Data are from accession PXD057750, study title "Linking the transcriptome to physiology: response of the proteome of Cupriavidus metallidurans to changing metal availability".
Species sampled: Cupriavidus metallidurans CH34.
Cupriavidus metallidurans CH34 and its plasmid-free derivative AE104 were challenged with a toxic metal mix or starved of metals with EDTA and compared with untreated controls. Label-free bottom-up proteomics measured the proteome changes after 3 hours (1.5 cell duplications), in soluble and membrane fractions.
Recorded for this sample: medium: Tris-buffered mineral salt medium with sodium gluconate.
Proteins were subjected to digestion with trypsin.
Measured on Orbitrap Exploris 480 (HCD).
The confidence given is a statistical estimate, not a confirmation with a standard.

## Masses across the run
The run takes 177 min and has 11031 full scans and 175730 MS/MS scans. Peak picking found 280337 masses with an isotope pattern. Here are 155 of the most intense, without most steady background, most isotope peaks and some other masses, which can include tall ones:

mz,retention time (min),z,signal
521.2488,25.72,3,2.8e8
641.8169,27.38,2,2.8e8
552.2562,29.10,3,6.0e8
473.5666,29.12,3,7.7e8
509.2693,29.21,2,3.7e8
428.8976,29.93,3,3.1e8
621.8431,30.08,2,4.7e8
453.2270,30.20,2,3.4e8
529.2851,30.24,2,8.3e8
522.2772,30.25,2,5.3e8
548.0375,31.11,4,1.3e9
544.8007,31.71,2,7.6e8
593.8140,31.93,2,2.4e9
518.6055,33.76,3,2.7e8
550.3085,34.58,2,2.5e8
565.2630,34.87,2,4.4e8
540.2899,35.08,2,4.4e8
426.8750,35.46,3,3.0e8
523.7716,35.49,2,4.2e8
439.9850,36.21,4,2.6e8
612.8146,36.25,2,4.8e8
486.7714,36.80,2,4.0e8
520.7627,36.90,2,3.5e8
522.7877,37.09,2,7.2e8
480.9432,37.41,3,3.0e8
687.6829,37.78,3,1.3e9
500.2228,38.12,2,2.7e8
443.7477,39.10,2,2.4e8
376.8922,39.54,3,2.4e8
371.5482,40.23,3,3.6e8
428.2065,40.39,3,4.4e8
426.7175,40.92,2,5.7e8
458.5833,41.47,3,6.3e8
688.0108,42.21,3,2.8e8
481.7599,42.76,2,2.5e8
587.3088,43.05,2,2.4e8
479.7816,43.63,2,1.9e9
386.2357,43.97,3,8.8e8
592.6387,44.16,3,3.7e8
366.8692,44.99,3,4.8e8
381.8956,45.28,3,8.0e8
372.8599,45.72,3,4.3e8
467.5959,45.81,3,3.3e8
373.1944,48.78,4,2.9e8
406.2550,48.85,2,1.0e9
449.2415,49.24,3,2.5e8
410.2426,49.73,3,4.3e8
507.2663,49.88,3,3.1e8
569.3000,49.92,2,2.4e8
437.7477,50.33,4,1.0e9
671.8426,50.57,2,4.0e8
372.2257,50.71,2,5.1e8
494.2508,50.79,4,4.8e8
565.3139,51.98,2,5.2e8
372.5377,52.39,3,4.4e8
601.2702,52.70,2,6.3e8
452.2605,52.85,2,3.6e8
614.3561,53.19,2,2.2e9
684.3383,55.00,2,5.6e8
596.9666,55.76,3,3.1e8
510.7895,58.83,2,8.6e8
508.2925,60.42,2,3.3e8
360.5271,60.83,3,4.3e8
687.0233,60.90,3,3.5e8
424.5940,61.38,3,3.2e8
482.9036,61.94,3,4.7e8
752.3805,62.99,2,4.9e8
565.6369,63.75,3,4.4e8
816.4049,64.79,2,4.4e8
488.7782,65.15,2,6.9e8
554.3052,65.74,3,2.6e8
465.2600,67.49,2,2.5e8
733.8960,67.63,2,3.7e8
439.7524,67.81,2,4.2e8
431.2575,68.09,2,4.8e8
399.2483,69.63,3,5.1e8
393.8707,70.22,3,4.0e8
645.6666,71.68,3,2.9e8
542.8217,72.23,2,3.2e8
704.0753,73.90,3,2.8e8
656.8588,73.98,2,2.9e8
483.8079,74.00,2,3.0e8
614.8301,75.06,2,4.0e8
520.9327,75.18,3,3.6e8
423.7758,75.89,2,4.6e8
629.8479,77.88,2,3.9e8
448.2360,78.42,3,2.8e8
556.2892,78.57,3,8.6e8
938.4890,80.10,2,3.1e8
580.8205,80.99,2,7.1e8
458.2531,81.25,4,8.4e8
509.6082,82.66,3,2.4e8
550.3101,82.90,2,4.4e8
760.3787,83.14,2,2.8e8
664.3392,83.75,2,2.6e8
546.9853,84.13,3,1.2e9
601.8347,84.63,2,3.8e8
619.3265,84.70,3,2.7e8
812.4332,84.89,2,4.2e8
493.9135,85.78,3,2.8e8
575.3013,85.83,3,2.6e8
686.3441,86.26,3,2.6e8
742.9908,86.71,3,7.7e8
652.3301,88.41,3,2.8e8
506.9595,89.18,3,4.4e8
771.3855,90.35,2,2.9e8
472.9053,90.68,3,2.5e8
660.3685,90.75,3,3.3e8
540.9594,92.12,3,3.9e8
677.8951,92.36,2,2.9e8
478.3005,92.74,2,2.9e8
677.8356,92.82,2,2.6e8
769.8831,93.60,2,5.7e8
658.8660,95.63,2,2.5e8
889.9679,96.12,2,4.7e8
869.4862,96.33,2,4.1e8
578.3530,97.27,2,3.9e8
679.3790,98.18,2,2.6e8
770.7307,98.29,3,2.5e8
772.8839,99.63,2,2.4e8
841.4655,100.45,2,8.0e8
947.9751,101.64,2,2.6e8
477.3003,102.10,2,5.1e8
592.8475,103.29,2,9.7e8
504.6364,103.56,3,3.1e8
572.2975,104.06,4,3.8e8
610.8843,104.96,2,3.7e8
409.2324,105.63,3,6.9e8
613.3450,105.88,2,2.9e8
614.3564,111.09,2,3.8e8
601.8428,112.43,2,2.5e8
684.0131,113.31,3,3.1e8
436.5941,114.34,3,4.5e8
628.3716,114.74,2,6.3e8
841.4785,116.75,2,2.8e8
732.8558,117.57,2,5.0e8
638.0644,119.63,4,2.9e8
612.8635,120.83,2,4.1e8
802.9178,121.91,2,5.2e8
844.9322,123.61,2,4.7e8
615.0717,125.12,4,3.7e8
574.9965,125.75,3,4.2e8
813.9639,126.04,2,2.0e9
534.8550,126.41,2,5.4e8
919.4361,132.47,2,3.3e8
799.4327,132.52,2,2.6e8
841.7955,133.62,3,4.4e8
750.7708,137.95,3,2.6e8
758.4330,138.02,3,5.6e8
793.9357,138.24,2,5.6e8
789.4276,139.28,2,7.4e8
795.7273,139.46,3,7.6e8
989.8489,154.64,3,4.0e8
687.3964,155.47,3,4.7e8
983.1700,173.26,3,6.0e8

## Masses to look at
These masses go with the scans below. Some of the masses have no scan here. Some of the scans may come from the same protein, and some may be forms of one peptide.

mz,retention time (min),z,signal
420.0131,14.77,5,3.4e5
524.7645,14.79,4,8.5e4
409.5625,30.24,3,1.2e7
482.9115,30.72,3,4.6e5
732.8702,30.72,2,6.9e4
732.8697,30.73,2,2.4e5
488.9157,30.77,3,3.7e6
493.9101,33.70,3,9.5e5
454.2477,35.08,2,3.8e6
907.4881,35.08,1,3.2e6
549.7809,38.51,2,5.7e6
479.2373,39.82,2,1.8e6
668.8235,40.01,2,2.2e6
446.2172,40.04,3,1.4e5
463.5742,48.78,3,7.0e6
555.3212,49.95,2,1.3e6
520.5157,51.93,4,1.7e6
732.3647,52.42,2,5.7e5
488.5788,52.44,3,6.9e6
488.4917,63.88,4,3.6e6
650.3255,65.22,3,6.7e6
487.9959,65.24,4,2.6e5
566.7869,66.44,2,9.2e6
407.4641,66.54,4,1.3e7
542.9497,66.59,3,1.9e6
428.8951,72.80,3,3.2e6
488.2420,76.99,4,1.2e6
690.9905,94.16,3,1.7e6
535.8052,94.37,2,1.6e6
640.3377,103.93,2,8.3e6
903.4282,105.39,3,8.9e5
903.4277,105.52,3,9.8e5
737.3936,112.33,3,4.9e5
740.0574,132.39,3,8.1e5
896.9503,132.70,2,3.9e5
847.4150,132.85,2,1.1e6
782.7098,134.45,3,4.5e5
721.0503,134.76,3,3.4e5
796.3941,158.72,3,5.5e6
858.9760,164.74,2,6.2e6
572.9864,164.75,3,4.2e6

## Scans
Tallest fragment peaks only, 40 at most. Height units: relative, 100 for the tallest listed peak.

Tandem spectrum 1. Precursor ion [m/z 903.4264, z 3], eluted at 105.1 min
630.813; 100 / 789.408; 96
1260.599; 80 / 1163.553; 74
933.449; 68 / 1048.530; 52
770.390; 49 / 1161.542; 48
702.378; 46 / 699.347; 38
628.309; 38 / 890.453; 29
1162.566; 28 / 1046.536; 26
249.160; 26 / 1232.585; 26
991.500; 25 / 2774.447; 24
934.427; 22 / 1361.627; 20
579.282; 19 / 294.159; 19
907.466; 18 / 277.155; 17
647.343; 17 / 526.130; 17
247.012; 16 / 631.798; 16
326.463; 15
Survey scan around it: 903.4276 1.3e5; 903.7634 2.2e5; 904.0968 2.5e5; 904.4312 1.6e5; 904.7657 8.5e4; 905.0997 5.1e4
Fragment assignments: 249.160: a2 | 277.155: b2 | 579.282: y5 | 628.309: b5 | 630.813: y12^2 | 699.347: b6 | 770.390: b7 | 789.408: y7 | 890.453: y8 | 933.449: b8 | 991.500: y9 | 1046.536: b9 | 1048.530: y10 | 1161.542: b10 | 1163.553: y11 | 1232.585: b11 | 1260.599: y12 | 1361.627: b12
Assignment: YLVDHAAYIDAESPN(deam)GTTPLMMAAR (confidence 0.90)
From: Ankyrin repeat protein (ANK) (arp3, Q1LMC3)

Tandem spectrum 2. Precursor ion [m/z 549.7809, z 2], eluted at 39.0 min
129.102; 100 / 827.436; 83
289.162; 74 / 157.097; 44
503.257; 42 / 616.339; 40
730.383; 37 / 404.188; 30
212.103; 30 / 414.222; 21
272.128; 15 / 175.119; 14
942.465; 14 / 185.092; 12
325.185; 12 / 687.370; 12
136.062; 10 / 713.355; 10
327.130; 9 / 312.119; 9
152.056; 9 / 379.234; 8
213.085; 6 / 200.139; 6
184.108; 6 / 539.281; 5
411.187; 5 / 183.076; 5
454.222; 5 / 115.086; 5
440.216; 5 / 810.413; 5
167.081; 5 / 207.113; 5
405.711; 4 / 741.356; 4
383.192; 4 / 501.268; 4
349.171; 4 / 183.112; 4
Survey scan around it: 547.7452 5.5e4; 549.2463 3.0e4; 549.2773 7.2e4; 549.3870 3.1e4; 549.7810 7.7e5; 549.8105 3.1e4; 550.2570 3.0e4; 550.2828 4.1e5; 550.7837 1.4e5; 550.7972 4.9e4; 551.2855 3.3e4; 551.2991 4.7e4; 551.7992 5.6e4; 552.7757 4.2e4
Fragment assignments: 129.102: a2 | 157.097: b2 | 175.119: y1 | 184.108: int(PN-28) | 185.092: int(DP-28) | 212.103: int(PN) | 213.085: int(DP) | 289.162: y2 | 325.185: int(PNL) | 327.130: int(DPN) | 404.188: y3 | 405.711: y7-17^2 | 414.222: y7^2 | 440.216: int(DPNL) | 503.257: y4 | 539.281: int(PNLVD) | 616.339: y5 | 713.355: y6-17 | 730.383: y6 | 827.436: y7 | 942.465: y8
Assignment: GVDPNLVDNR (confidence 0.99)
From: Ankyrin repeat protein (ANK) (arp3, Q1LMC3)

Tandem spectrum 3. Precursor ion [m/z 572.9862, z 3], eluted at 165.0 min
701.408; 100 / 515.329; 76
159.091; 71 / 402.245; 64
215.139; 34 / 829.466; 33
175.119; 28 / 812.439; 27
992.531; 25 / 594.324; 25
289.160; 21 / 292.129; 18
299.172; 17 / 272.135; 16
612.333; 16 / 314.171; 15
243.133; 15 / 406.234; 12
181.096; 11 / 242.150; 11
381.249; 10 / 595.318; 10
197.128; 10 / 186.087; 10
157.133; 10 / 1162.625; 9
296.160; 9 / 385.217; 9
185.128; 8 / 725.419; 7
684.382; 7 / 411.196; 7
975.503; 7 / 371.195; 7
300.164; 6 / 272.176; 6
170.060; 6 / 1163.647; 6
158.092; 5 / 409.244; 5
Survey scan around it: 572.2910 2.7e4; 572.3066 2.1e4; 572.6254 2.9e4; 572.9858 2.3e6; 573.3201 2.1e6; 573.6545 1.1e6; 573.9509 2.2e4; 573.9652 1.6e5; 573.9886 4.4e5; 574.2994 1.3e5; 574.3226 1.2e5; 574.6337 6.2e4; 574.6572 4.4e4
Fragment assignments: 157.133: int(LA-28) | 158.092: y1-17 | 159.091: immonium W | 175.119: y1 | 185.128: int(LA) | 186.087: int(QG) | 215.139: a2 | 242.150: int(LQ) | 243.133: b2 | 272.135: y2-17 | 289.160: y2 | 292.129: int(YQ) | 296.160: b3-18 | 299.172: int(LQG) | 314.171: b3 | 385.217: y3-17 | 402.245: y3 | 409.244: b4-18 | 515.329: y4 | 594.324: b6-18 | 612.333: b6 | 684.382: y5-17 | 701.408: y5 | 725.419: b7 | 812.439: y6-17 | 829.466: y6 | 975.503: y7-17 | 992.531: y7 | 1162.625: y9
Assignment: ELALQGLYQWLLNR (confidence 0.99)
From: Transcription antitermination protein NusB (nusB, Q1LJV8)

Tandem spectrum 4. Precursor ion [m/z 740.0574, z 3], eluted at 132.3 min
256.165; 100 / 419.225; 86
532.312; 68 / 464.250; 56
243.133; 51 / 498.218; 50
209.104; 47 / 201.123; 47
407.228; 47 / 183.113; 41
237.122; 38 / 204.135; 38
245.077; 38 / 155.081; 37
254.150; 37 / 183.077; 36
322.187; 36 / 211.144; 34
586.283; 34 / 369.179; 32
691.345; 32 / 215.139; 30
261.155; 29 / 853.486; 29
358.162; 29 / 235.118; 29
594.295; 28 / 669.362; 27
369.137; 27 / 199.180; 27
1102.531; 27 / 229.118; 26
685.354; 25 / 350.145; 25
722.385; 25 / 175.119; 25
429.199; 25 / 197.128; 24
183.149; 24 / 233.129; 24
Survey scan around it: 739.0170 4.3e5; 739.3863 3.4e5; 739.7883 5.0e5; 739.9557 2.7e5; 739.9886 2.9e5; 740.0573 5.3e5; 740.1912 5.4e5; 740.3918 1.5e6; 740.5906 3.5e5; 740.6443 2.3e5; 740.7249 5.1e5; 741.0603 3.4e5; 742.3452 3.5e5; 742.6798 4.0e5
Fragment assignments: 204.135: y1 | 256.165: b3 | 464.250: y3 | 1102.531: y8
Assignment: AALLVGSYELVHC(cam)LDIPYK(cam) (confidence 0.35)
From: Transcription antitermination protein NusB (nusB, Q1LJV8), if the peptide is right

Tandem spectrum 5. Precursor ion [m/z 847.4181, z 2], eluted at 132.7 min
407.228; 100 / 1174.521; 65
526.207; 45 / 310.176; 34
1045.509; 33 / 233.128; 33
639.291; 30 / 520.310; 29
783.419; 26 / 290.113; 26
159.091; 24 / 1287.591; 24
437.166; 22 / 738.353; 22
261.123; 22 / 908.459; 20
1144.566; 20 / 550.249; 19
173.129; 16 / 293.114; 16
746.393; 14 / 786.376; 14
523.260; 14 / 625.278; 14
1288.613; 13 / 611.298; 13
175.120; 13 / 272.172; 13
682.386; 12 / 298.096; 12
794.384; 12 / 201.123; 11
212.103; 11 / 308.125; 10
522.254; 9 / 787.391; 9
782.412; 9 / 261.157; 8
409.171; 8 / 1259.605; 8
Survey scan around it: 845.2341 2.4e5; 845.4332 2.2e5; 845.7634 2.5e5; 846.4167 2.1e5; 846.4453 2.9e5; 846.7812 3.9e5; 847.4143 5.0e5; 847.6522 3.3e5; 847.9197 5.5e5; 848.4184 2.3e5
Fragment assignments: 233.128: int(PY-28) | 261.123: int(PY) | 290.113: b3-18 | 293.114: int(YE) | 298.096: int(HC(cam)) | 308.125: b3 | 310.176: y2 | 407.228: y3 | 409.171: a4 | 437.166: b4 | 520.310: y4 | 522.254: a5 | 523.260: y8^2 | 526.207: int(HC(cam)LD) | 550.249: b5 | 786.376: b7 | 908.459: y7 | 1045.509: y8 | 1144.566: y9 | 1174.521: b10 | 1259.605: a11 | 1287.591: b11
Assignment: GSYELVHC(cam)LDIPYK (confidence 0.99)
From: Transcription antitermination protein NusB (nusB, Q1LJV8)

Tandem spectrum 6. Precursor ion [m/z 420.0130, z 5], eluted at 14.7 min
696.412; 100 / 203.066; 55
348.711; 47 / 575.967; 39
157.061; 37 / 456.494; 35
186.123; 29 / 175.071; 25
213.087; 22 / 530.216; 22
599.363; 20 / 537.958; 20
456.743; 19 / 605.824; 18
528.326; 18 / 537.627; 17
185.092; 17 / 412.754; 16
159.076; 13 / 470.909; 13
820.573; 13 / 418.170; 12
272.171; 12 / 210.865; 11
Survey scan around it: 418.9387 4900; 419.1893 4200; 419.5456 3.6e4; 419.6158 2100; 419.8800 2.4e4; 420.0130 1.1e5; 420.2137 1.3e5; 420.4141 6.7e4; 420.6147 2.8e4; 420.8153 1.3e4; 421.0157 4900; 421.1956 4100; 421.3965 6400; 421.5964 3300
Fragment assignments: 159.076: int(TG) | 175.071: a2 | 185.092: int(PD-28) | 186.123: int(KG) | 203.066: b2 | 213.087: int(PD) | 272.171: y2 | 348.711: y7^2 | 412.754: y8^2 | 528.326: y5 | 537.627: y17^3 | 537.958: y17^3 13C | 575.967: y18^3 | 599.363: y6 | 696.412: y7
Assignment: SDAPDTGDKGEAAGKPAGAKPR (confidence 0.90)
From: Transcription antitermination protein NusB (nusB, Q1LJV8)

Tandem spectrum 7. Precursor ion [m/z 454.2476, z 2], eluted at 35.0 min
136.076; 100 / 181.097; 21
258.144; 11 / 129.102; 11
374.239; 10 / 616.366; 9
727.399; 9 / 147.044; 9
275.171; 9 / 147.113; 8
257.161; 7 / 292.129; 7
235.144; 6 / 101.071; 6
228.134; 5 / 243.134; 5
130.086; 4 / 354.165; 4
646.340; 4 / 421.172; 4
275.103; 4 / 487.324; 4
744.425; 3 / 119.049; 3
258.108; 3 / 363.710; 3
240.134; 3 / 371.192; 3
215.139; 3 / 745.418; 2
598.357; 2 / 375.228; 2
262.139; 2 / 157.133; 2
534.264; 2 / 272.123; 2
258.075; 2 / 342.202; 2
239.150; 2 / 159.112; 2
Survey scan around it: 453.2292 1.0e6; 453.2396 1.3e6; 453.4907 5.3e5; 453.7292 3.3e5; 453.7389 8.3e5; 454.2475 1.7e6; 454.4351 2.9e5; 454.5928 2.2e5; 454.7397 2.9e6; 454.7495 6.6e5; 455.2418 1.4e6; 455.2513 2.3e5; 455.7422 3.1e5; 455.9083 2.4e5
Fragment assignments: 129.102: y1-18 | 130.086: y1-17 | 136.076: immonium Y | 147.113: y1 | 235.144: a2 | 262.139: y2 | 363.710: y7-18^2 | 375.228: y3 | 727.399: y7-17 | 744.425: y7
Assignment: YVNGVLDK (confidence 0.98)
From: Transcription antitermination protein NusB (nusB, Q1LJV8)

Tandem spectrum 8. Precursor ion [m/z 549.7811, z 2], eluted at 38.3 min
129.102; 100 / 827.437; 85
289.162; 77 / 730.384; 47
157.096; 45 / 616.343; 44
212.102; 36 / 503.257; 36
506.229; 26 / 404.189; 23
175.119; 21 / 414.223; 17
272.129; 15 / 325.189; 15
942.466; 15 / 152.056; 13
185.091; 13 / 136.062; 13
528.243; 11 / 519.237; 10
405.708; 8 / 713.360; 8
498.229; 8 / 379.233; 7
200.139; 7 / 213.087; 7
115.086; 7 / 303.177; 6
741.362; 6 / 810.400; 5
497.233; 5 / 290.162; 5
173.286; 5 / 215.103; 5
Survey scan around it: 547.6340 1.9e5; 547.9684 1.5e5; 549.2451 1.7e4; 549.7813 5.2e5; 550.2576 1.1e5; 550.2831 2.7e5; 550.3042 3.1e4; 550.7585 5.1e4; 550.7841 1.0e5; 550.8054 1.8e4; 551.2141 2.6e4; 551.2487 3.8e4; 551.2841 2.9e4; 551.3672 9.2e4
The same precursor as scan 2. Shared peaks include scan 2's y2, y3, y4, y5, y6, y7, y7^2 and y8.
Fragment assignments: 129.102: a2 | 157.096: b2 | 175.119: y1 | 185.091: int(DP-28) | 212.102: int(PN) | 213.087: int(DP) | 215.103: int(VD) | 289.162: y2 | 325.189: int(PNL) | 404.189: y3 | 405.708: y7-17^2 | 414.223: y7^2 | 503.257: y4 | 616.343: y5 | 713.360: y6-17 | 730.384: y6 | 810.400: b8 | 827.437: y7 | 942.466: y8
Assignment: GVDPNLVDNR (confidence 0.99)
From: Ankyrin repeat protein (ANK) (arp3, Q1LMC3)

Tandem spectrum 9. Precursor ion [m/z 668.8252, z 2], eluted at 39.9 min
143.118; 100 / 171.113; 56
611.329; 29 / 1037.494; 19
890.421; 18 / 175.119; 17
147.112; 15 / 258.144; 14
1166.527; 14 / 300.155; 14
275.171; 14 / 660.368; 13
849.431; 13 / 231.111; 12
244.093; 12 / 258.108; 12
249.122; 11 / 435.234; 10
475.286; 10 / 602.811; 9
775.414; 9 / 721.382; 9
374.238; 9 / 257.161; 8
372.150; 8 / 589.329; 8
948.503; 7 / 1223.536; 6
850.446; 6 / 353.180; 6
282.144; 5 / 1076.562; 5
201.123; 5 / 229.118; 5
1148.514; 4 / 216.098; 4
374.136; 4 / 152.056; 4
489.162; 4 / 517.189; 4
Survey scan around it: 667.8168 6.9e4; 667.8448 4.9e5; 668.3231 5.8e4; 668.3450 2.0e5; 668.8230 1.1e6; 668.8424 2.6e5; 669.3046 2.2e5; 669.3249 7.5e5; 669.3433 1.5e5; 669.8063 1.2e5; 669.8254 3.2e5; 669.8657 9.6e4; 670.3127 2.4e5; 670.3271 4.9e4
Fragment assignments: 143.118: a2 | 147.112: y1 | 171.113: b2 | 201.123: int(TV) | 216.098: int(NT) | 229.118: int(VE) | 257.161: y2-18 | 258.144: y2-17 | 275.171: y2 | 282.144: b3-18 | 300.155: b3 | 374.238: y3 | 475.286: y4 | 589.329: y5 | 660.368: y6 | 890.421: y8 | 1037.494: y9 | 1148.514: y10-18 | 1166.527: y10
Assignment: AVEFDDANTVQK (confidence 0.99)
From: Ankyrin repeat protein (ANK) (arp3, Q1LMC3)

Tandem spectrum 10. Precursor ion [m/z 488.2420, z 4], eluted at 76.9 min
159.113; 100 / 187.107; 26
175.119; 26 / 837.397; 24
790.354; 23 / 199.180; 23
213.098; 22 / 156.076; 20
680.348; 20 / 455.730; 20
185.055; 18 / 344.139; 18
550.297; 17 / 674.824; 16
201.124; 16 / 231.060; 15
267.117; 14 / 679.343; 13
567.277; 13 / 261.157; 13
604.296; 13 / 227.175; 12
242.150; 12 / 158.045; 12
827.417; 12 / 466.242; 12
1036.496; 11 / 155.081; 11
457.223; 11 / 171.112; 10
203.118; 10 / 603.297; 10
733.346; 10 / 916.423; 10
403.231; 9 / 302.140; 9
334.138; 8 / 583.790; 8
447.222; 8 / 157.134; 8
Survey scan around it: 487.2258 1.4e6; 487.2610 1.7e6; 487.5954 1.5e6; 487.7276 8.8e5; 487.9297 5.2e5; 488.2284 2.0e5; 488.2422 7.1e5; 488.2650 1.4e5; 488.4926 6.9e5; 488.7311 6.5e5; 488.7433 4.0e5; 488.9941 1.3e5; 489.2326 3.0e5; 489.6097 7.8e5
Fragment assignments: 231.060: b2 | 261.157: y2 | 344.139: b3 | 567.277: b6-18 | 583.790: y10^2 | 674.824: y12-17^2 | 916.423: y8
Assignment: N(deam)DIGAIQAHLHDAQGFNK (confidence 0.50)
From: Transcription antitermination protein NusB (nusB, Q1LJV8), if the peptide is right

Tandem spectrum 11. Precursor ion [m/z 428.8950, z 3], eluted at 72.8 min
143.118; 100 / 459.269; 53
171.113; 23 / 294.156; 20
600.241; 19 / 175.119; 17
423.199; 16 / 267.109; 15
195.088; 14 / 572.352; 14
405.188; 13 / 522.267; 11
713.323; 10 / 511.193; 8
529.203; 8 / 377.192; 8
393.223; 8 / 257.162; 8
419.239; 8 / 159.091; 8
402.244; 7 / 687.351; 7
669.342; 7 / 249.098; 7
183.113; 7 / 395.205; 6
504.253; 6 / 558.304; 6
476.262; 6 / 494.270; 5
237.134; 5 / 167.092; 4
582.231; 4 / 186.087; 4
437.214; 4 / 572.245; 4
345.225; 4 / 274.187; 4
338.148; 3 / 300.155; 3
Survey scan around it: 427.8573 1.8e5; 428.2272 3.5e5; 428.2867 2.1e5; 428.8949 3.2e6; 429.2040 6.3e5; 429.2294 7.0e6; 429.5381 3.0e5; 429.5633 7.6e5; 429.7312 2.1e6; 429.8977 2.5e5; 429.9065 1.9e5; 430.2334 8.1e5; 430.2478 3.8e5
Fragment assignments: 175.119: y1 | 186.087: int(GGA) | 249.098: b2-18 | 257.162: y2-17 | 267.109: b2 | 274.187: y2 | 300.155: int(DAL) | 345.225: y3 | 402.244: y4 | 459.269: y5 | 511.193: b4-18 | 529.203: b4 | 572.245: a5 | 572.352: y6 | 582.231: b5-18 | 600.241: b5 | 713.323: b6
Assignment: EHFDALLGGAVR (confidence 0.99)
From: Transcription antitermination protein NusB (nusB, Q1LJV8)

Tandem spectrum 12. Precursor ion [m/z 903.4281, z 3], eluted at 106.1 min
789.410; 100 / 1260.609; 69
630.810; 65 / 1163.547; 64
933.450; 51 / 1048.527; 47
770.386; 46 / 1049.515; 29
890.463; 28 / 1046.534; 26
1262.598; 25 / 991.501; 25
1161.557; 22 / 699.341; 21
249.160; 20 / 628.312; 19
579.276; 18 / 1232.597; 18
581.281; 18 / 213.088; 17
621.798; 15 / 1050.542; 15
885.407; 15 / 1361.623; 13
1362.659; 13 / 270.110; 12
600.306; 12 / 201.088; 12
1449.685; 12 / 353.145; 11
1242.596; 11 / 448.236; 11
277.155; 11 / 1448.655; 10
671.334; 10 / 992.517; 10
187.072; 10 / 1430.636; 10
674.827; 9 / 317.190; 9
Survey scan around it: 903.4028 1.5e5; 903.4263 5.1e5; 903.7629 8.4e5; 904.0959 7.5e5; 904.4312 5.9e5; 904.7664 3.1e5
Same precursor as scan 1. Recurring here: that scan's y5, y7, y8, y9, y10, y11, y12 and y12^2.
Fragment assignments: 187.072: int(DA) | 201.088: int(AE) | 213.088: int(PN(deam)) | 249.160: a2 | 270.110: int(PN(deam)G) | 277.155: b2 | 317.190: y3 | 448.236: y4 | 579.276: y5 | 581.281: b10^2 | 621.798: y12-18^2 | 628.312: b5 | 630.810: y12^2 | 699.341: b6 | 770.386: b7 | 789.410: y7 | 890.463: y8 | 933.450: b8 | 991.501: y9 | 1046.534: b9 | 1048.527: y10 | 1161.557: b10 | 1163.547: y11 | 1232.597: b11 | 1242.596: y12-18 | 1260.609: y12 | 1361.623: b12 | 1430.636: b13-18 | 1448.655: b13
Assignment: YLVDHAAYIDAESPN(deam)GTTPLMMAAR (confidence 0.90)
From: Ankyrin repeat protein (ANK) (arp3, Q1LMC3)

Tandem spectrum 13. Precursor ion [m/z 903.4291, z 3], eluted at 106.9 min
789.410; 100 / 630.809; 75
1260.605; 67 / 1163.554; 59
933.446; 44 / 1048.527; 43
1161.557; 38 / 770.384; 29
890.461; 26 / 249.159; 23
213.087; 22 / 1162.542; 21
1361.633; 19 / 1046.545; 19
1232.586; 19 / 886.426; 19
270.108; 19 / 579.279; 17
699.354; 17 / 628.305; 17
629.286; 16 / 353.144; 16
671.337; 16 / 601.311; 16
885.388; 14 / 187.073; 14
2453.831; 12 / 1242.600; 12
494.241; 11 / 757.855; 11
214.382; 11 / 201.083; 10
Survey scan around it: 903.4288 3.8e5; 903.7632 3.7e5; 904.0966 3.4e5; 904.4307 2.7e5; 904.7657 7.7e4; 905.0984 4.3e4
Same precursor as scan 12. Shared peaks include scan 12's b12, y5, y7, y8, y10, y11, y12 and y12^2.
Fragment assignments: 187.073: int(DA) | 213.087: int(PN(deam)) | 249.159: a2 | 270.108: int(PN(deam)G) | 579.279: y5 | 628.305: b5 | 630.809: y12^2 | 699.354: b6 | 770.384: b7 | 789.410: y7 | 890.461: y8 | 933.446: b8 | 1046.545: b9 | 1048.527: y10 | 1161.557: b10 | 1163.554: y11 | 1232.586: b11 | 1242.600: y12-18 | 1260.605: y12 | 1361.633: b12
Assignment: YLVDHAAYIDAESPN(deam)GTTPLMMAAR (confidence 0.90)
From: Ankyrin repeat protein (ANK) (arp3, Q1LMC3)

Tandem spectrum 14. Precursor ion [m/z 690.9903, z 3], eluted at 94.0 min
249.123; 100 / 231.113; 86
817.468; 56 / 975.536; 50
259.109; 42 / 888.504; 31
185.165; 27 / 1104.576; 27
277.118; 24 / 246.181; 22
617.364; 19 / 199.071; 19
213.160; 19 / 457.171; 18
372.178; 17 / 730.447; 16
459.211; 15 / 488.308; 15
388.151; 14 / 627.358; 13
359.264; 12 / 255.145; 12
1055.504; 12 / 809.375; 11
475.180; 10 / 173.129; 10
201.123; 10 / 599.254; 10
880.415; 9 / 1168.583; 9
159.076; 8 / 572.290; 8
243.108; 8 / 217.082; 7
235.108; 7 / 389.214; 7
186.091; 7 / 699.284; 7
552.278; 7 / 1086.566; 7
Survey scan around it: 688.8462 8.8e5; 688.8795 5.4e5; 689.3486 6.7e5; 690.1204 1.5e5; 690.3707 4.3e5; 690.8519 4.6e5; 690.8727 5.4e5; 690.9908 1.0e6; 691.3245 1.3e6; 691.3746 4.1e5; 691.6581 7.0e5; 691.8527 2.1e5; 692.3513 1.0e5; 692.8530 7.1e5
Fragment assignments: 243.108: b2 | 389.214: y3 | 552.278: y4 | 699.284: b6-18 | 809.375: y6 | 880.415: y7
Assignment: NQQNMTVIDFAEQYNQK (confidence 0.90)
From: Ankyrin repeat protein (ANK) (arp3, Q1LMC3)

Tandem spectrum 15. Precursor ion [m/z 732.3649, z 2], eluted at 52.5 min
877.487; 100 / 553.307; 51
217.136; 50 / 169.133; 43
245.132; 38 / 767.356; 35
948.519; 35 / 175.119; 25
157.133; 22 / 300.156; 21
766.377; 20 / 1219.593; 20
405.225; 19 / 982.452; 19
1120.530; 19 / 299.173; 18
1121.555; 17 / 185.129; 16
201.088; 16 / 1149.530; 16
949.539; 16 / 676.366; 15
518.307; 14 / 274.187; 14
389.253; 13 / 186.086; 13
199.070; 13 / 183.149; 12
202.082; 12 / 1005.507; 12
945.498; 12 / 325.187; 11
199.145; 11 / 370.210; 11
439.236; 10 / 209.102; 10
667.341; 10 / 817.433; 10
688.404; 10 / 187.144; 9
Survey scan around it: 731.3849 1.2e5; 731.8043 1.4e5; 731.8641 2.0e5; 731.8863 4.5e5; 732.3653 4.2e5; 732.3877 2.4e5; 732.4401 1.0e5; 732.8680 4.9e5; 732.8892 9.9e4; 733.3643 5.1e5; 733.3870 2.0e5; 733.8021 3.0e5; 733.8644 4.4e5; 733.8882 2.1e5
Fragment assignments: 217.136: a2 | 245.132: b2 | 300.156: int(AEV) | 389.253: y3 | 688.404: y6 | 817.433: y7 | 1005.507: y9 | 1120.530: y10 | 1219.593: y11
Assignment: LMVDGMEAEVNKK (confidence 0.99)
From: Ankyrin repeat protein (ANK) (arp3, Q1LMC3)

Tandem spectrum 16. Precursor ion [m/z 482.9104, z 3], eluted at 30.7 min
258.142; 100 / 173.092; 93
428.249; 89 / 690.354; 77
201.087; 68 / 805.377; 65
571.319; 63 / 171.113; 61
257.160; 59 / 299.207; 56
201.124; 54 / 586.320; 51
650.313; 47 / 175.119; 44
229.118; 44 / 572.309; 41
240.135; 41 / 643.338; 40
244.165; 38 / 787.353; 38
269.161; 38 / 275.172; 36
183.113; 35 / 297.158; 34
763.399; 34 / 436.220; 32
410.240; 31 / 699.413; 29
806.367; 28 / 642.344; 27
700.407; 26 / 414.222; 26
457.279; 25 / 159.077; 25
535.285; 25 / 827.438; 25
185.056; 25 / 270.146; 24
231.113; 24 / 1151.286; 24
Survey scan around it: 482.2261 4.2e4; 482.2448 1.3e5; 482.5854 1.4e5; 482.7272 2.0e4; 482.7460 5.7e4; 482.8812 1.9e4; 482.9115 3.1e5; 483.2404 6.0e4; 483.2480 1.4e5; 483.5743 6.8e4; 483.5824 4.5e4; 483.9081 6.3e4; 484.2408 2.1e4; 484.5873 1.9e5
Fragment assignments: 183.113: b2-17 | 257.160: y2-18 | 258.142: y2-17 | 275.172: y2 | 297.158: int(NT(-h2o)V) | 299.207: b3 | 410.240: b4-18 | 428.249: b4 | 457.279: y4 | 571.319: y5 | 642.344: y6 | 690.354: b6 | 787.353: b7-18 | 805.377: b7
Assignment: KAVEFDDANT(-h2o)VQK (confidence 0.85)
From: Ankyrin repeat protein (ANK) (arp3, Q1LMC3)

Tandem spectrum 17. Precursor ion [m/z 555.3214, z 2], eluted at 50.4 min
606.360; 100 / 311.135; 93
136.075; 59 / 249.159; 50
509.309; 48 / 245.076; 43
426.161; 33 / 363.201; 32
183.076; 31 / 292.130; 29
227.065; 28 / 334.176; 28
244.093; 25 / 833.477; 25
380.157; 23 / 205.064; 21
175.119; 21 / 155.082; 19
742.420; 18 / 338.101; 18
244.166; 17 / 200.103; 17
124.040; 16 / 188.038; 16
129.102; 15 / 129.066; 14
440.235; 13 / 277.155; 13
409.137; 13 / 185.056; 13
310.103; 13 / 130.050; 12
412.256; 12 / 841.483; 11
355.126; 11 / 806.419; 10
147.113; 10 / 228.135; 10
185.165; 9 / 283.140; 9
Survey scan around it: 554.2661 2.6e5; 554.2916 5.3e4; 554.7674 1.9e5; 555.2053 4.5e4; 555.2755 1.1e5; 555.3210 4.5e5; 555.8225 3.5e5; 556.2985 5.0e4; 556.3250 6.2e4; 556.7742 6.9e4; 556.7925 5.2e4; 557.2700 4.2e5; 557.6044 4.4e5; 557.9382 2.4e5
Fragment assignments: 129.102: y1-18 | 136.075: immonium Y | 147.113: y1 | 228.135: int(GAV) | 244.166: y2 | 249.159: a2 | 277.155: b2 | 292.130: int(YGA) | 334.176: b3 | 363.201: int(PPPA) | 412.256: y4 | 509.309: y5 | 606.360: y6
Assignment: LYGAVPPPAPK (confidence 0.99)
From: Ankyrin repeat protein (ANK) (arp3, Q1LMC3)

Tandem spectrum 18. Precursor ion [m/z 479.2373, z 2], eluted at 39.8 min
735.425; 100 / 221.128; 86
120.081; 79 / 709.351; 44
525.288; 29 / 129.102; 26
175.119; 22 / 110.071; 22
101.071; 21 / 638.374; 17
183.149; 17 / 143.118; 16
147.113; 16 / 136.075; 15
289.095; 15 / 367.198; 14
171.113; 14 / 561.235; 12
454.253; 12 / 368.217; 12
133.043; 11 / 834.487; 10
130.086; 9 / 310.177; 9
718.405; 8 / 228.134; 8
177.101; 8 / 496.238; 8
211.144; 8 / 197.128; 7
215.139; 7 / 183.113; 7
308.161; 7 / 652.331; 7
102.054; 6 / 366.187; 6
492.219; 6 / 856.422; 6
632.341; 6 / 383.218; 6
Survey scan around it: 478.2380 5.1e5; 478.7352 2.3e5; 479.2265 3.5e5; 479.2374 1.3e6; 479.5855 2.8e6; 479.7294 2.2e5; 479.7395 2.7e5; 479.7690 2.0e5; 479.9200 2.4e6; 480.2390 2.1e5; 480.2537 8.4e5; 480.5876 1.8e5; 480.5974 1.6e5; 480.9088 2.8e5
Fragment assignments: 102.054: immonium E | 120.081: immonium F | 129.102: y1-18 | 130.086: y1-17 | 136.075: immonium Y | 147.113: y1 | 221.128: a2 | 310.177: y2 | 367.198: y3 | 496.238: y4 | 652.331: y6 | 709.351: y7 | 856.422: y8
Assignment: TFGGVEGYK (confidence 0.99)
From: Transcription antitermination protein NusB (nusB, Q1LJV8)
Probable co-eluting peptide: LGGSC(cam)QVPLAAHAR (3+), giving 171.113: b2 | 175.119: y1 | 228.134: b3 | 383.218: y3 | 454.253: y4 | 525.288: y5 | 638.374: y6 | 735.425: y7

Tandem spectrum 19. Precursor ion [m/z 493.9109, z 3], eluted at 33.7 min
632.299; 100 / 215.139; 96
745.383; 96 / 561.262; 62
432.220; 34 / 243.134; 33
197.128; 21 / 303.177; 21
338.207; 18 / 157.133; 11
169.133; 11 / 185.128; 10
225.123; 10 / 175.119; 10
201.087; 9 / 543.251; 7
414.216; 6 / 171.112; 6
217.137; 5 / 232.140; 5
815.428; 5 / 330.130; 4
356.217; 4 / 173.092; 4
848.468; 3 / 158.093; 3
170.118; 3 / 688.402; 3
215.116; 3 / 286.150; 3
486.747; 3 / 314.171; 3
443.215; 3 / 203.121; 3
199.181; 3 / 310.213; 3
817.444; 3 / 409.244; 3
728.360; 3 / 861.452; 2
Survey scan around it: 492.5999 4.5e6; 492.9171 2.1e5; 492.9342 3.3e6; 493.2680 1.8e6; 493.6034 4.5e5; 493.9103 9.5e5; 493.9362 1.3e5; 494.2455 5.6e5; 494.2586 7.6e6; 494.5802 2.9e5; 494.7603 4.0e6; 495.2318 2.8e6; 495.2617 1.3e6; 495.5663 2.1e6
Fragment assignments: 217.137: a2 | 688.402: y6 | 817.444: y7
Assignment: LMVDGM(ox)EAEVNKK (confidence 0.50); or LM(ox)VDGMEAEVNKK (confidence 0.10)
These differ only in where the modification sits.
From: Ankyrin repeat protein (ANK) (arp3, Q1LMC3), if the peptide is right

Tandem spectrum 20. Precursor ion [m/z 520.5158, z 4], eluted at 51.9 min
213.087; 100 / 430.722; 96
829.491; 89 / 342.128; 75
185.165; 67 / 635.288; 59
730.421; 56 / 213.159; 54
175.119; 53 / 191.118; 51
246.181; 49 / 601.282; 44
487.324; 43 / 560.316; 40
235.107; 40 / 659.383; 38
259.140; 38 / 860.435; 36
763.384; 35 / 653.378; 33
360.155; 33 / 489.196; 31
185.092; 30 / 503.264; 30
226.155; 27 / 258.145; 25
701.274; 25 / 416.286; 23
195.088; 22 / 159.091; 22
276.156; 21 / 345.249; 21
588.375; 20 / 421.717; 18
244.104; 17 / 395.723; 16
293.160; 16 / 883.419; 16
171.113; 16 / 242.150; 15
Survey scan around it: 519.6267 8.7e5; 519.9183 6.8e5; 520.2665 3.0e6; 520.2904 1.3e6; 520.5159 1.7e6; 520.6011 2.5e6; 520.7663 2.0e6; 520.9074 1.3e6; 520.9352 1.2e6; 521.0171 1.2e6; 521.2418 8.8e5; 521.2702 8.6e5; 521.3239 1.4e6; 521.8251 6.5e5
Fragment assignments: 159.091: immonium W | 246.181: y2 | 345.249: y3 | 395.723: b7^2 | 653.378: b6 | 883.419: y8
Assignment: KGWAPLHYAATN(deam)GHNDVVK (confidence 0.35); or KGWAPLHYAATNGHN(deam)DVVK (confidence 0.15)
These differ only in where the modification sits.
From: Ankyrin repeat protein (ANK) (arp3, Q1LMC3), if the peptide is right

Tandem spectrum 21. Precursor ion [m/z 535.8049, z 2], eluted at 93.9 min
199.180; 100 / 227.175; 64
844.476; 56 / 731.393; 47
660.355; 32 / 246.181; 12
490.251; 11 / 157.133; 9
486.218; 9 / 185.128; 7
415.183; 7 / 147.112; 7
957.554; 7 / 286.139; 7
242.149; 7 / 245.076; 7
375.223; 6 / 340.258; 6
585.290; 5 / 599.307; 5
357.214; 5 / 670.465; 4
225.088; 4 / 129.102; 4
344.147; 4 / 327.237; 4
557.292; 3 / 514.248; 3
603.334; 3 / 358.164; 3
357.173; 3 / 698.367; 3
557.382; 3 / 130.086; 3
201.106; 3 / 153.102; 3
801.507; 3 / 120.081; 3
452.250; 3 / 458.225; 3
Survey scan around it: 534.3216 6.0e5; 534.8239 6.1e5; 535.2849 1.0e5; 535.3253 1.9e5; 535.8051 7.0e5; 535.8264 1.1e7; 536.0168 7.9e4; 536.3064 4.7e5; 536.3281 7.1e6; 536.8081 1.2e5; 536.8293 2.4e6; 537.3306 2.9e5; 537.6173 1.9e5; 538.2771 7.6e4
Fragment assignments: 557.382: y5 | 670.465: y6 | 801.507: y7
Assignment: GDPMLVVALR (confidence 0.90)
From: Ankyrin repeat protein (ANK) (arp3, Q1LMC3)
Probable co-eluting peptide: LLLAGLDEVK (2+), giving 147.112: y1 | 227.175: b2 | 246.181: y2 | 340.258: b3 | 375.223: y3 | 490.251: y4 | 603.334: y5 | 660.355: y6 | 731.393: y7 | 844.476: y8

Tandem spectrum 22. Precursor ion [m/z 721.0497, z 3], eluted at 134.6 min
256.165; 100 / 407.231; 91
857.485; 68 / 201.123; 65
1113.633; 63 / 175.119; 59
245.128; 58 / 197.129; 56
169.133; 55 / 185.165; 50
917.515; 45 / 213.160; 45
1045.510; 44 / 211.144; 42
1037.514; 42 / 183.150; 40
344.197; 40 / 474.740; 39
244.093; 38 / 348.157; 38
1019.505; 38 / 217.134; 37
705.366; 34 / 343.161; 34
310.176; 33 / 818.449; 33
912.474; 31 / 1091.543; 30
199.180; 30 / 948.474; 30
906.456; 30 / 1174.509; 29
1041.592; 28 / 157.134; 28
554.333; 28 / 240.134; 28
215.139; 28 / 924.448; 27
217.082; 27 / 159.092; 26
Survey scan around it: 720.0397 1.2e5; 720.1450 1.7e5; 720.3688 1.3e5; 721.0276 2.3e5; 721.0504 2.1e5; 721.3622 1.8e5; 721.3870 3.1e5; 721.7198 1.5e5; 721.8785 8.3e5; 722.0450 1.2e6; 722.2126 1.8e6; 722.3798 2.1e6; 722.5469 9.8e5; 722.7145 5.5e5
Compared with scan 5, this peptide measures about 467.31 Da heavier. Shared peaks include scan 5's y2, y3 and y8.
Fragment assignments: 256.165: b3 | 310.176: y2 | 407.231: y3 | 1045.510: y8
Assignment: AALLVGSYELVHC(cam)LDIPYK (confidence 0.60)
From: Transcription antitermination protein NusB (nusB, Q1LJV8), if the peptide is right

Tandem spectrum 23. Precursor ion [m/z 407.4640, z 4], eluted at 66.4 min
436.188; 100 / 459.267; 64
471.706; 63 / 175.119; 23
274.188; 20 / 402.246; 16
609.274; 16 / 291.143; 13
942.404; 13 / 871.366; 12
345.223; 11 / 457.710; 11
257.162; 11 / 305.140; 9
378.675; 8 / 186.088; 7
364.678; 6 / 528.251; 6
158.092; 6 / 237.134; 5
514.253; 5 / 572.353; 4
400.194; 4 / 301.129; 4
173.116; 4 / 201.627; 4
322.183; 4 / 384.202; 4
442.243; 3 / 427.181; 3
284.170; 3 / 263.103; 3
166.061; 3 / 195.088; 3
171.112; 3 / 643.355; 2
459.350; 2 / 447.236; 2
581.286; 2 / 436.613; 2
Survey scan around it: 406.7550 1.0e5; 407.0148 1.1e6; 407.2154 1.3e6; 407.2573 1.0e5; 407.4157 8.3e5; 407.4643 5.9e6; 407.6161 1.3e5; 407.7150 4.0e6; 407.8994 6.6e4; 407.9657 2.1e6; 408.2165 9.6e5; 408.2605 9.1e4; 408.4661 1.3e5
Relative to scan 11, this peptide measures about 342.16 Da heavier. The peaks in common include scan 11's y1, y2, y3, y4, y5 and y6. Shifted by that mass: scan 11's b2 to 609.274 (b5 here), b4 to 871.366 (b7 here), b5 to 942.404 (b8 here).
Fragment assignments: 158.092: y1-17 | 171.112: int(LG) | 173.116: y3^2 | 175.119: y1 | 186.088: int(GGA) | 201.627: y4^2 | 257.162: y2-17 | 263.103: int(FD) | 274.188: y2 | 305.140: b5^2 | 345.223: y3 | 378.675: b6^2 | 402.246: y4 | 427.181: b7-18^2 | 436.188: b7^2 | 442.243: y5-17 | 459.267: y5 | 471.706: b8^2 | 528.251: b9^2 | 572.353: y6 | 609.274: b5 | 871.366: b7 | 942.404: b8
Assignment: ADREHFDALLGGAVR (confidence 0.99)
From: Transcription antitermination protein NusB (nusB, Q1LJV8)

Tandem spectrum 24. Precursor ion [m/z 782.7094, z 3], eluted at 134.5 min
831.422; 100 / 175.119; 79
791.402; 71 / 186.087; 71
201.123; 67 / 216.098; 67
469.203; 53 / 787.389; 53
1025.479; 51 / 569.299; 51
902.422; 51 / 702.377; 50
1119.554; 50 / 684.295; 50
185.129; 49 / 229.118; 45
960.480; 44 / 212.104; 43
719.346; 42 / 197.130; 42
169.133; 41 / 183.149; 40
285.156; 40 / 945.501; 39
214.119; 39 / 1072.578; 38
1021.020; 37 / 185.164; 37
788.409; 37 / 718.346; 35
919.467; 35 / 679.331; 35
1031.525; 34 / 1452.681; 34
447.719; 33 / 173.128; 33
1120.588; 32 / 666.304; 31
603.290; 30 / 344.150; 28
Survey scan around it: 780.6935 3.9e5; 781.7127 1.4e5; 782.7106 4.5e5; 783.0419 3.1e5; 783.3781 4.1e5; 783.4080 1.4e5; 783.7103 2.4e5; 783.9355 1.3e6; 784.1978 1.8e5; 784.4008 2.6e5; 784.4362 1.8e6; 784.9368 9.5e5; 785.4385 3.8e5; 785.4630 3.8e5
Fragment assignments: 216.098: b2 | 285.156: a3 | 469.203: int(PAGEN) | 684.295: b7 | 718.346: y13-17^2 | 791.402: y7 | 902.422: y8-17 | 919.467: y8 | 1025.479: b10 | 1119.554: y10 | 1452.681: y13
Assignment: TNPAGENPLMMASLQGELDMVK (confidence 0.90)
From: Ankyrin repeat protein (ANK) (arp3, Q1LMC3)

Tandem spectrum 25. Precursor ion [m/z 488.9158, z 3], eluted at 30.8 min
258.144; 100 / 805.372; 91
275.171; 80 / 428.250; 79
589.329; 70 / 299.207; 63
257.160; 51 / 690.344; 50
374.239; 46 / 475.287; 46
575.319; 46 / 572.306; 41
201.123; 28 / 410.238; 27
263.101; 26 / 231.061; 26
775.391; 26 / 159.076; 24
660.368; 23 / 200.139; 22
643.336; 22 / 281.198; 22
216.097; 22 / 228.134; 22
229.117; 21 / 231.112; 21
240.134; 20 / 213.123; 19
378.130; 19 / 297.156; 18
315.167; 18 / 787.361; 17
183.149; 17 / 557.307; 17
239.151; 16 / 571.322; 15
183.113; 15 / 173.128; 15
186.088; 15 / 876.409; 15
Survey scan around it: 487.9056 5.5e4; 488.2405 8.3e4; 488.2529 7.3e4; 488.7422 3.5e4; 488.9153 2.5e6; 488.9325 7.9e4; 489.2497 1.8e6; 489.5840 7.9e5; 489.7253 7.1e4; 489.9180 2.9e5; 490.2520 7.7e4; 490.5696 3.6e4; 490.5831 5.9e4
Compared with scan 16, the neutral mass is about 18.02 Da heavier. Shared peaks include that scan's b3, b4, b6, b7 and y2. Moved by the same mass: that scan's y4 to 475.287, y5 to 589.329, y6 to 660.368.
Fragment assignments: 173.128: int(TV-28) | 183.113: b2-17 | 186.088: int(AN) | 200.139: b2 | 201.123: int(TV) | 216.097: int(NT) | 228.134: int(VQ) | 229.117: int(VE) | 231.061: int(DD) | 257.160: y2-18 | 258.144: y2-17 | 263.101: int(FD) | 275.171: y2 | 281.198: b3-18 | 297.156: int(NTV-18) | 299.207: b3 | 315.167: int(NTV) | 374.239: y3 | 378.130: int(FDD) | 410.238: b4-18 | 428.250: b4 | 475.287: y4 | 557.307: b5-18 | 571.322: y5-18 | 572.306: y5-17 | 575.319: b5 | 589.329: y5 | 643.336: y6-17 | 660.368: y6 | 690.344: b6 | 775.391: y7 | 787.361: b7-18 | 805.372: b7 | 876.409: b8
Assignment: KAVEFDDANTVQK (confidence 0.99)
From: Ankyrin repeat protein (ANK) (arp3, Q1LMC3)

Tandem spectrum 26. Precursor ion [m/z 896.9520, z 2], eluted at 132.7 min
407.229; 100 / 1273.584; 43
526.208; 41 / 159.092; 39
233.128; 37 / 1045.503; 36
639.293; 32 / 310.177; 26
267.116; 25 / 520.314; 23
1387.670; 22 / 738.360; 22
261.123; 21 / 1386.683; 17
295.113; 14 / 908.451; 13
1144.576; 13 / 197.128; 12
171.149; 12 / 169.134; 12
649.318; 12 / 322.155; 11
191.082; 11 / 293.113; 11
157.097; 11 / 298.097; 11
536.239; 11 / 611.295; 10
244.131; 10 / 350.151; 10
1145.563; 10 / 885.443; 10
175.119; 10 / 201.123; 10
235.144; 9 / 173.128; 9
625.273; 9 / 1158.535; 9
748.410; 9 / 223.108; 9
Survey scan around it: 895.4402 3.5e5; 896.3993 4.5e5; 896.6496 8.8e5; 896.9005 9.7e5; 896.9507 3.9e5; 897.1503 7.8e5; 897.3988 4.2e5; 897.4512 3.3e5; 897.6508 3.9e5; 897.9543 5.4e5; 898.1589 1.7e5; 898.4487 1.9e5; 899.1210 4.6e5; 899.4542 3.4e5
Relative to scan 5, the neutral mass is about 99.07 Da heavier. Shared peaks include that scan's y2, y3, y4, y7, y8 and y9. Shifted by that mass: that scan's b4 to 536.239 (b5 here), b5 to 649.318 (b6 here), b7 to 885.443 (b8 here), b10 to 1273.584 (b11 here), b11 to 1386.683 (b12 here).
Fragment assignments: 157.097: b2 | 233.128: int(PY-28) | 244.131: b3 | 261.123: int(PY) | 293.113: int(YE) | 298.097: int(HC(cam)) | 310.177: y2 | 407.229: y3 | 520.314: y4 | 526.208: int(HC(cam)LD) | 536.239: b5 | 649.318: b6 | 748.410: y6 | 885.443: b8 | 908.451: y7 | 1045.503: y8 | 1144.576: y9 | 1273.584: b11 | 1386.683: b12
Assignment: VGSYELVHC(cam)LDIPYK (confidence 0.99)
From: Transcription antitermination protein NusB (nusB, Q1LJV8)

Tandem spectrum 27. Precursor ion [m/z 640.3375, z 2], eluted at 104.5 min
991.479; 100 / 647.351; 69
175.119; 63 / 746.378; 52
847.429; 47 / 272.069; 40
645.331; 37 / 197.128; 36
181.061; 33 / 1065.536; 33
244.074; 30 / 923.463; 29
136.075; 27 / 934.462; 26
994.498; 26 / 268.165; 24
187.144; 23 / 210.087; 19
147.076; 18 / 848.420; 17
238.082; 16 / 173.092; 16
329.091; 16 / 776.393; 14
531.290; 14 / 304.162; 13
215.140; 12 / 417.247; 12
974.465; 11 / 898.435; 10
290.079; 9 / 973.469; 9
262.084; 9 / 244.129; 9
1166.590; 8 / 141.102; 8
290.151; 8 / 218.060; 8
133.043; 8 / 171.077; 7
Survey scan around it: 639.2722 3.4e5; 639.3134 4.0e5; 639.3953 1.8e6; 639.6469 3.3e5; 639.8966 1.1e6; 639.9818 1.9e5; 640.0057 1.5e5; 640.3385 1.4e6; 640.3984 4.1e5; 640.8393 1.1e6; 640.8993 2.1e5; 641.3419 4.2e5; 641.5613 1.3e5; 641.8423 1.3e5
Fragment assignments: 175.119: y1 | 187.144: a2 | 197.128: b2-18 | 215.140: b2 | 244.129: int(TAA) | 268.165: b3-18 | 290.151: int(AAF) | 647.351: y5 | 776.393: y6 | 923.463: y7 | 994.498: y8 | 1065.536: y9 | 1166.590: y10
Assignment: LTAAFEPFLDR (confidence 0.99)
From: Transcription antitermination protein NusB (nusB, Q1LJV8)

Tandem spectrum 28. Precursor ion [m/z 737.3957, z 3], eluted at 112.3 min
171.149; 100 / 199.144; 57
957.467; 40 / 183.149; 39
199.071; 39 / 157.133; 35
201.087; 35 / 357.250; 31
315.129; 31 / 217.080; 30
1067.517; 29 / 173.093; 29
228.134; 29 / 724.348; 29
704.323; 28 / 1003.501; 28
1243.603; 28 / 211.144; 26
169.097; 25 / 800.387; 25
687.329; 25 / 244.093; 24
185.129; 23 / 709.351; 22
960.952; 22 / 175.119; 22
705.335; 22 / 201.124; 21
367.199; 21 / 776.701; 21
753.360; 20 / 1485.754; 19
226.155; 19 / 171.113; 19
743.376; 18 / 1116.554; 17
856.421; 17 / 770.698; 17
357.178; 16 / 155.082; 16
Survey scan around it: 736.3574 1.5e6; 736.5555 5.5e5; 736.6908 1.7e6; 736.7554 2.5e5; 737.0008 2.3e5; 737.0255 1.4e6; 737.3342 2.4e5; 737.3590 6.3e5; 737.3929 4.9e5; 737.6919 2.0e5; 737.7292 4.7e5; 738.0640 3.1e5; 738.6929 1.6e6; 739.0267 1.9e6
Fragment assignments: 171.149: a2 | 199.144: b2 | 315.129: int(NEA) | 357.178: int(INE) | 367.199: y3 | 709.351: y7 | 743.376: y13^2 | 856.421: y8 | 957.467: y9 | 1485.754: y13
Assignment: VVINEAVELTK(cam)TFGGVEGYK (confidence 0.35)
From: Transcription antitermination protein NusB (nusB, Q1LJV8), if the peptide is right

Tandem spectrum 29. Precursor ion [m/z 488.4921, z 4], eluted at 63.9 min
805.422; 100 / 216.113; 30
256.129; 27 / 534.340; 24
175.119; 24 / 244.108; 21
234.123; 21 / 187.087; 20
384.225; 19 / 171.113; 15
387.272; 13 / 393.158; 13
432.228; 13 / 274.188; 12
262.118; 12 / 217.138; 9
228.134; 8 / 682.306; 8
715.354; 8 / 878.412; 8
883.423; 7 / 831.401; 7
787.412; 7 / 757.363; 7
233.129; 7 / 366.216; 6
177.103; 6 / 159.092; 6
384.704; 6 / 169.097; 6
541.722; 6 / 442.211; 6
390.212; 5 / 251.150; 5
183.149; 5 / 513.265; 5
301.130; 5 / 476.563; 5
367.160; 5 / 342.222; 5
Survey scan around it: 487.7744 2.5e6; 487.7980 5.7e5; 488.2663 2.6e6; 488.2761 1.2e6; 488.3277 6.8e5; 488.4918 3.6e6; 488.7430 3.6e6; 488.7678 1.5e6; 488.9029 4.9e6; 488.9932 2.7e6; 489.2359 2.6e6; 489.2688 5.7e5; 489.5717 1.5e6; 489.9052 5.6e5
Fragment assignments: 159.092: immonium W | 216.113: a2 | 244.108: b2 | 384.704: y7^2 | 442.211: y8^2 | 883.423: y8
Assignment: GWAPLHYAATN(deam)GHNDVVK (confidence 0.50)
From: Ankyrin repeat protein (ANK) (arp3, Q1LMC3), if the peptide is right

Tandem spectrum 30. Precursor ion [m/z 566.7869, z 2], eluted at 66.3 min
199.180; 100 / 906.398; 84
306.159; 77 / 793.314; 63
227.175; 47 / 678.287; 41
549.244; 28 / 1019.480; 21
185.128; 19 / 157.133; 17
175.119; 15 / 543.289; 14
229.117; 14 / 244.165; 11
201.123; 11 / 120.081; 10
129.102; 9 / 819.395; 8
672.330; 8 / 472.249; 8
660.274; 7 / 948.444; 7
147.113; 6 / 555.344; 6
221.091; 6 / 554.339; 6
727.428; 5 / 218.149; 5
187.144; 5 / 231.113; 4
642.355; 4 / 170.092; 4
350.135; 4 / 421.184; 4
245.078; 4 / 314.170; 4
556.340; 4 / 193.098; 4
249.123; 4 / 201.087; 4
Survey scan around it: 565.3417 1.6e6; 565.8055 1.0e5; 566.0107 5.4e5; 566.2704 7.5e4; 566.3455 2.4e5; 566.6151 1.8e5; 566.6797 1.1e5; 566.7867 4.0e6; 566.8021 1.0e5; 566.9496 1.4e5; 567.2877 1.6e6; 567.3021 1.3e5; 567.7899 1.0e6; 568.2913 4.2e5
Fragment assignments: 175.119: y1 | 199.180: a2 | 201.123: int(LD-28) | 227.175: b2 | 229.117: int(LD) | 245.078: int(DE) | 306.159: y2 | 421.184: y3 | 549.244: y5 | 660.274: y6-18 | 678.287: y6 | 793.314: y7 | 906.398: y8 | 1019.480: y9
Assignment: LLLDEGADMR (confidence 0.99)
From: Ankyrin repeat protein (ANK) (arp3, Q1LMC3)

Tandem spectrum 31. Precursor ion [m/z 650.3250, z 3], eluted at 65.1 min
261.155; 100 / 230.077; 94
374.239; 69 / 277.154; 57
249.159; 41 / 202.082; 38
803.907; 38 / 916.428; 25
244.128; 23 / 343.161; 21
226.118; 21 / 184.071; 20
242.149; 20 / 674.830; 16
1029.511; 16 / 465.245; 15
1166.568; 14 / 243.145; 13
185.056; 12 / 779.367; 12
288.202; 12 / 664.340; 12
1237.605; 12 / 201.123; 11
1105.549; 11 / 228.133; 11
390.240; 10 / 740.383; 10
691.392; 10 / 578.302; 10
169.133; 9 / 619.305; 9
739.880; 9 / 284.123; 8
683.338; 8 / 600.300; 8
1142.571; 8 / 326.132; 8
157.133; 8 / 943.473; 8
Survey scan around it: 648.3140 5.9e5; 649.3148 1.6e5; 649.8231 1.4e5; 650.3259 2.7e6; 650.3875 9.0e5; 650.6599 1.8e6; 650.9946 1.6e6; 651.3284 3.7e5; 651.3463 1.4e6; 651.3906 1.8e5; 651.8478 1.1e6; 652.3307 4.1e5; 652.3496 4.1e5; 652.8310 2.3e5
Fragment assignments: 202.082: a2 | 230.077: b2 | 242.149: int(IQ) | 243.145: y2-18 | 244.128: y2-17 | 261.155: y2 | 326.132: b3-17 | 343.161: b3 | 465.245: y4 | 619.305: y11^2 | 664.340: y6 | 683.338: y12^2 | 739.880: y13^2 | 740.383: y13^2 13C | 779.367: y7 | 803.907: y15^2 | 916.428: y8 | 1029.511: y9 | 1166.568: y10 | 1237.605: y11
Assignment: NDIGAIQAHLHDAQGFNK (confidence 0.99)
From: Transcription antitermination protein NusB (nusB, Q1LJV8)

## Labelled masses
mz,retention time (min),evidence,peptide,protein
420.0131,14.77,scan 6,SDAPDTGDKGEAAGKPAGAKPR,nusB
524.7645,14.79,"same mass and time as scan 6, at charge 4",SDAPDTGDKGEAAGKPAGAKPR,nusB
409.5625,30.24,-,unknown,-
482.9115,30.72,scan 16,KAVEFDDANT(-h2o)VQK,arp3
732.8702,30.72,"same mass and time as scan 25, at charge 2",KAVEFDDANTVQK,arp3
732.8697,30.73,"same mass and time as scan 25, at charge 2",KAVEFDDANTVQK,arp3
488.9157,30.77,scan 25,KAVEFDDANTVQK,arp3
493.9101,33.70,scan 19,LMVDGM(ox)EAEVNKK (only a guess),"arp3, if the peptide is right"
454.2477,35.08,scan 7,YVNGVLDK,nusB
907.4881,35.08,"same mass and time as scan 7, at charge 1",YVNGVLDK,nusB
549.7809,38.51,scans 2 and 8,GVDPNLVDNR,arp3
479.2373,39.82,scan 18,TFGGVEGYK,nusB
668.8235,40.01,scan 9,AVEFDDANTVQK,arp3
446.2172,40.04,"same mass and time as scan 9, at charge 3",AVEFDDANTVQK,arp3
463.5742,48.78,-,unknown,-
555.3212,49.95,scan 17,LYGAVPPPAPK,arp3
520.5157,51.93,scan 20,KGWAPLHYAATN(deam)GHNDVVK (only a guess),"arp3, if the peptide is right"
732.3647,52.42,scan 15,LMVDGMEAEVNKK,arp3
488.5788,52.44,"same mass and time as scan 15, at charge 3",LMVDGMEAEVNKK,arp3
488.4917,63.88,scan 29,GWAPLHYAATN(deam)GHNDVVK (uncertain),"arp3, if the peptide is right"
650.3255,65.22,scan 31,NDIGAIQAHLHDAQGFNK,nusB
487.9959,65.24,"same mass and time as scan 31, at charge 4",NDIGAIQAHLHDAQGFNK,nusB
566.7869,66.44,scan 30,LLLDEGADMR,arp3
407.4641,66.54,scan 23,ADREHFDALLGGAVR,nusB
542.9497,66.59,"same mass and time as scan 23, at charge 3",ADREHFDALLGGAVR,nusB
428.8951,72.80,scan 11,EHFDALLGGAVR,nusB
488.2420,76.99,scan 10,N(deam)DIGAIQAHLHDAQGFNK (uncertain),"nusB, if the peptide is right"
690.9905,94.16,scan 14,NQQNMTVIDFAEQYNQK,arp3
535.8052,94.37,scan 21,GDPMLVVALR,arp3
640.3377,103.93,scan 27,LTAAFEPFLDR,nusB
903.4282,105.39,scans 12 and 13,YLVDHAAYIDAESPN(deam)GTTPLMMAAR,arp3
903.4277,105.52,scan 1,YLVDHAAYIDAESPN(deam)GTTPLMMAAR,arp3
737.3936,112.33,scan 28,VVINEAVELTK(cam)TFGGVEGYK (only a guess),"nusB, if the peptide is right"
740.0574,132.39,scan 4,AALLVGSYELVHC(cam)LDIPYK(cam) (only a guess),"nusB, if the peptide is right"
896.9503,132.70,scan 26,VGSYELVHC(cam)LDIPYK,nusB
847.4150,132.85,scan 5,GSYELVHC(cam)LDIPYK,nusB
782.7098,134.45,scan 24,TNPAGENPLMMASLQGELDMVK,arp3
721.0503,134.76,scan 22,AALLVGSYELVHC(cam)LDIPYK (uncertain),"nusB, if the peptide is right"
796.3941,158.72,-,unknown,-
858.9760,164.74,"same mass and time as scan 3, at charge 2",ELALQGLYQWLLNR,nusB
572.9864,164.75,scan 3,ELALQGLYQWLLNR,nusB

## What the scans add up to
- Scans 1, 2, 8, 9, 12, 13, 14, 15, 16, 17, 21, 24, 25 and 30: 10 peptides of Ankyrin repeat protein (ANK) (arp3, Q1LMC3). These scans cover residues 20-32, 37-56, 77-111, 130-154, 163-172, 175-191 and 204-214 of its 226 residues. Scans 19, 20 and 29 may belong here too.
- Scans 3, 5, 6, 7, 11, 18, 23, 26, 27 and 31: 10 peptides of Transcription antitermination protein NusB (nusB, Q1LJV8). These scans cover residues 2-23, 39-85, 90-100, 115-129 and 141-157 of its 171 residues. Scans 4, 10, 22 and 28 may belong here too.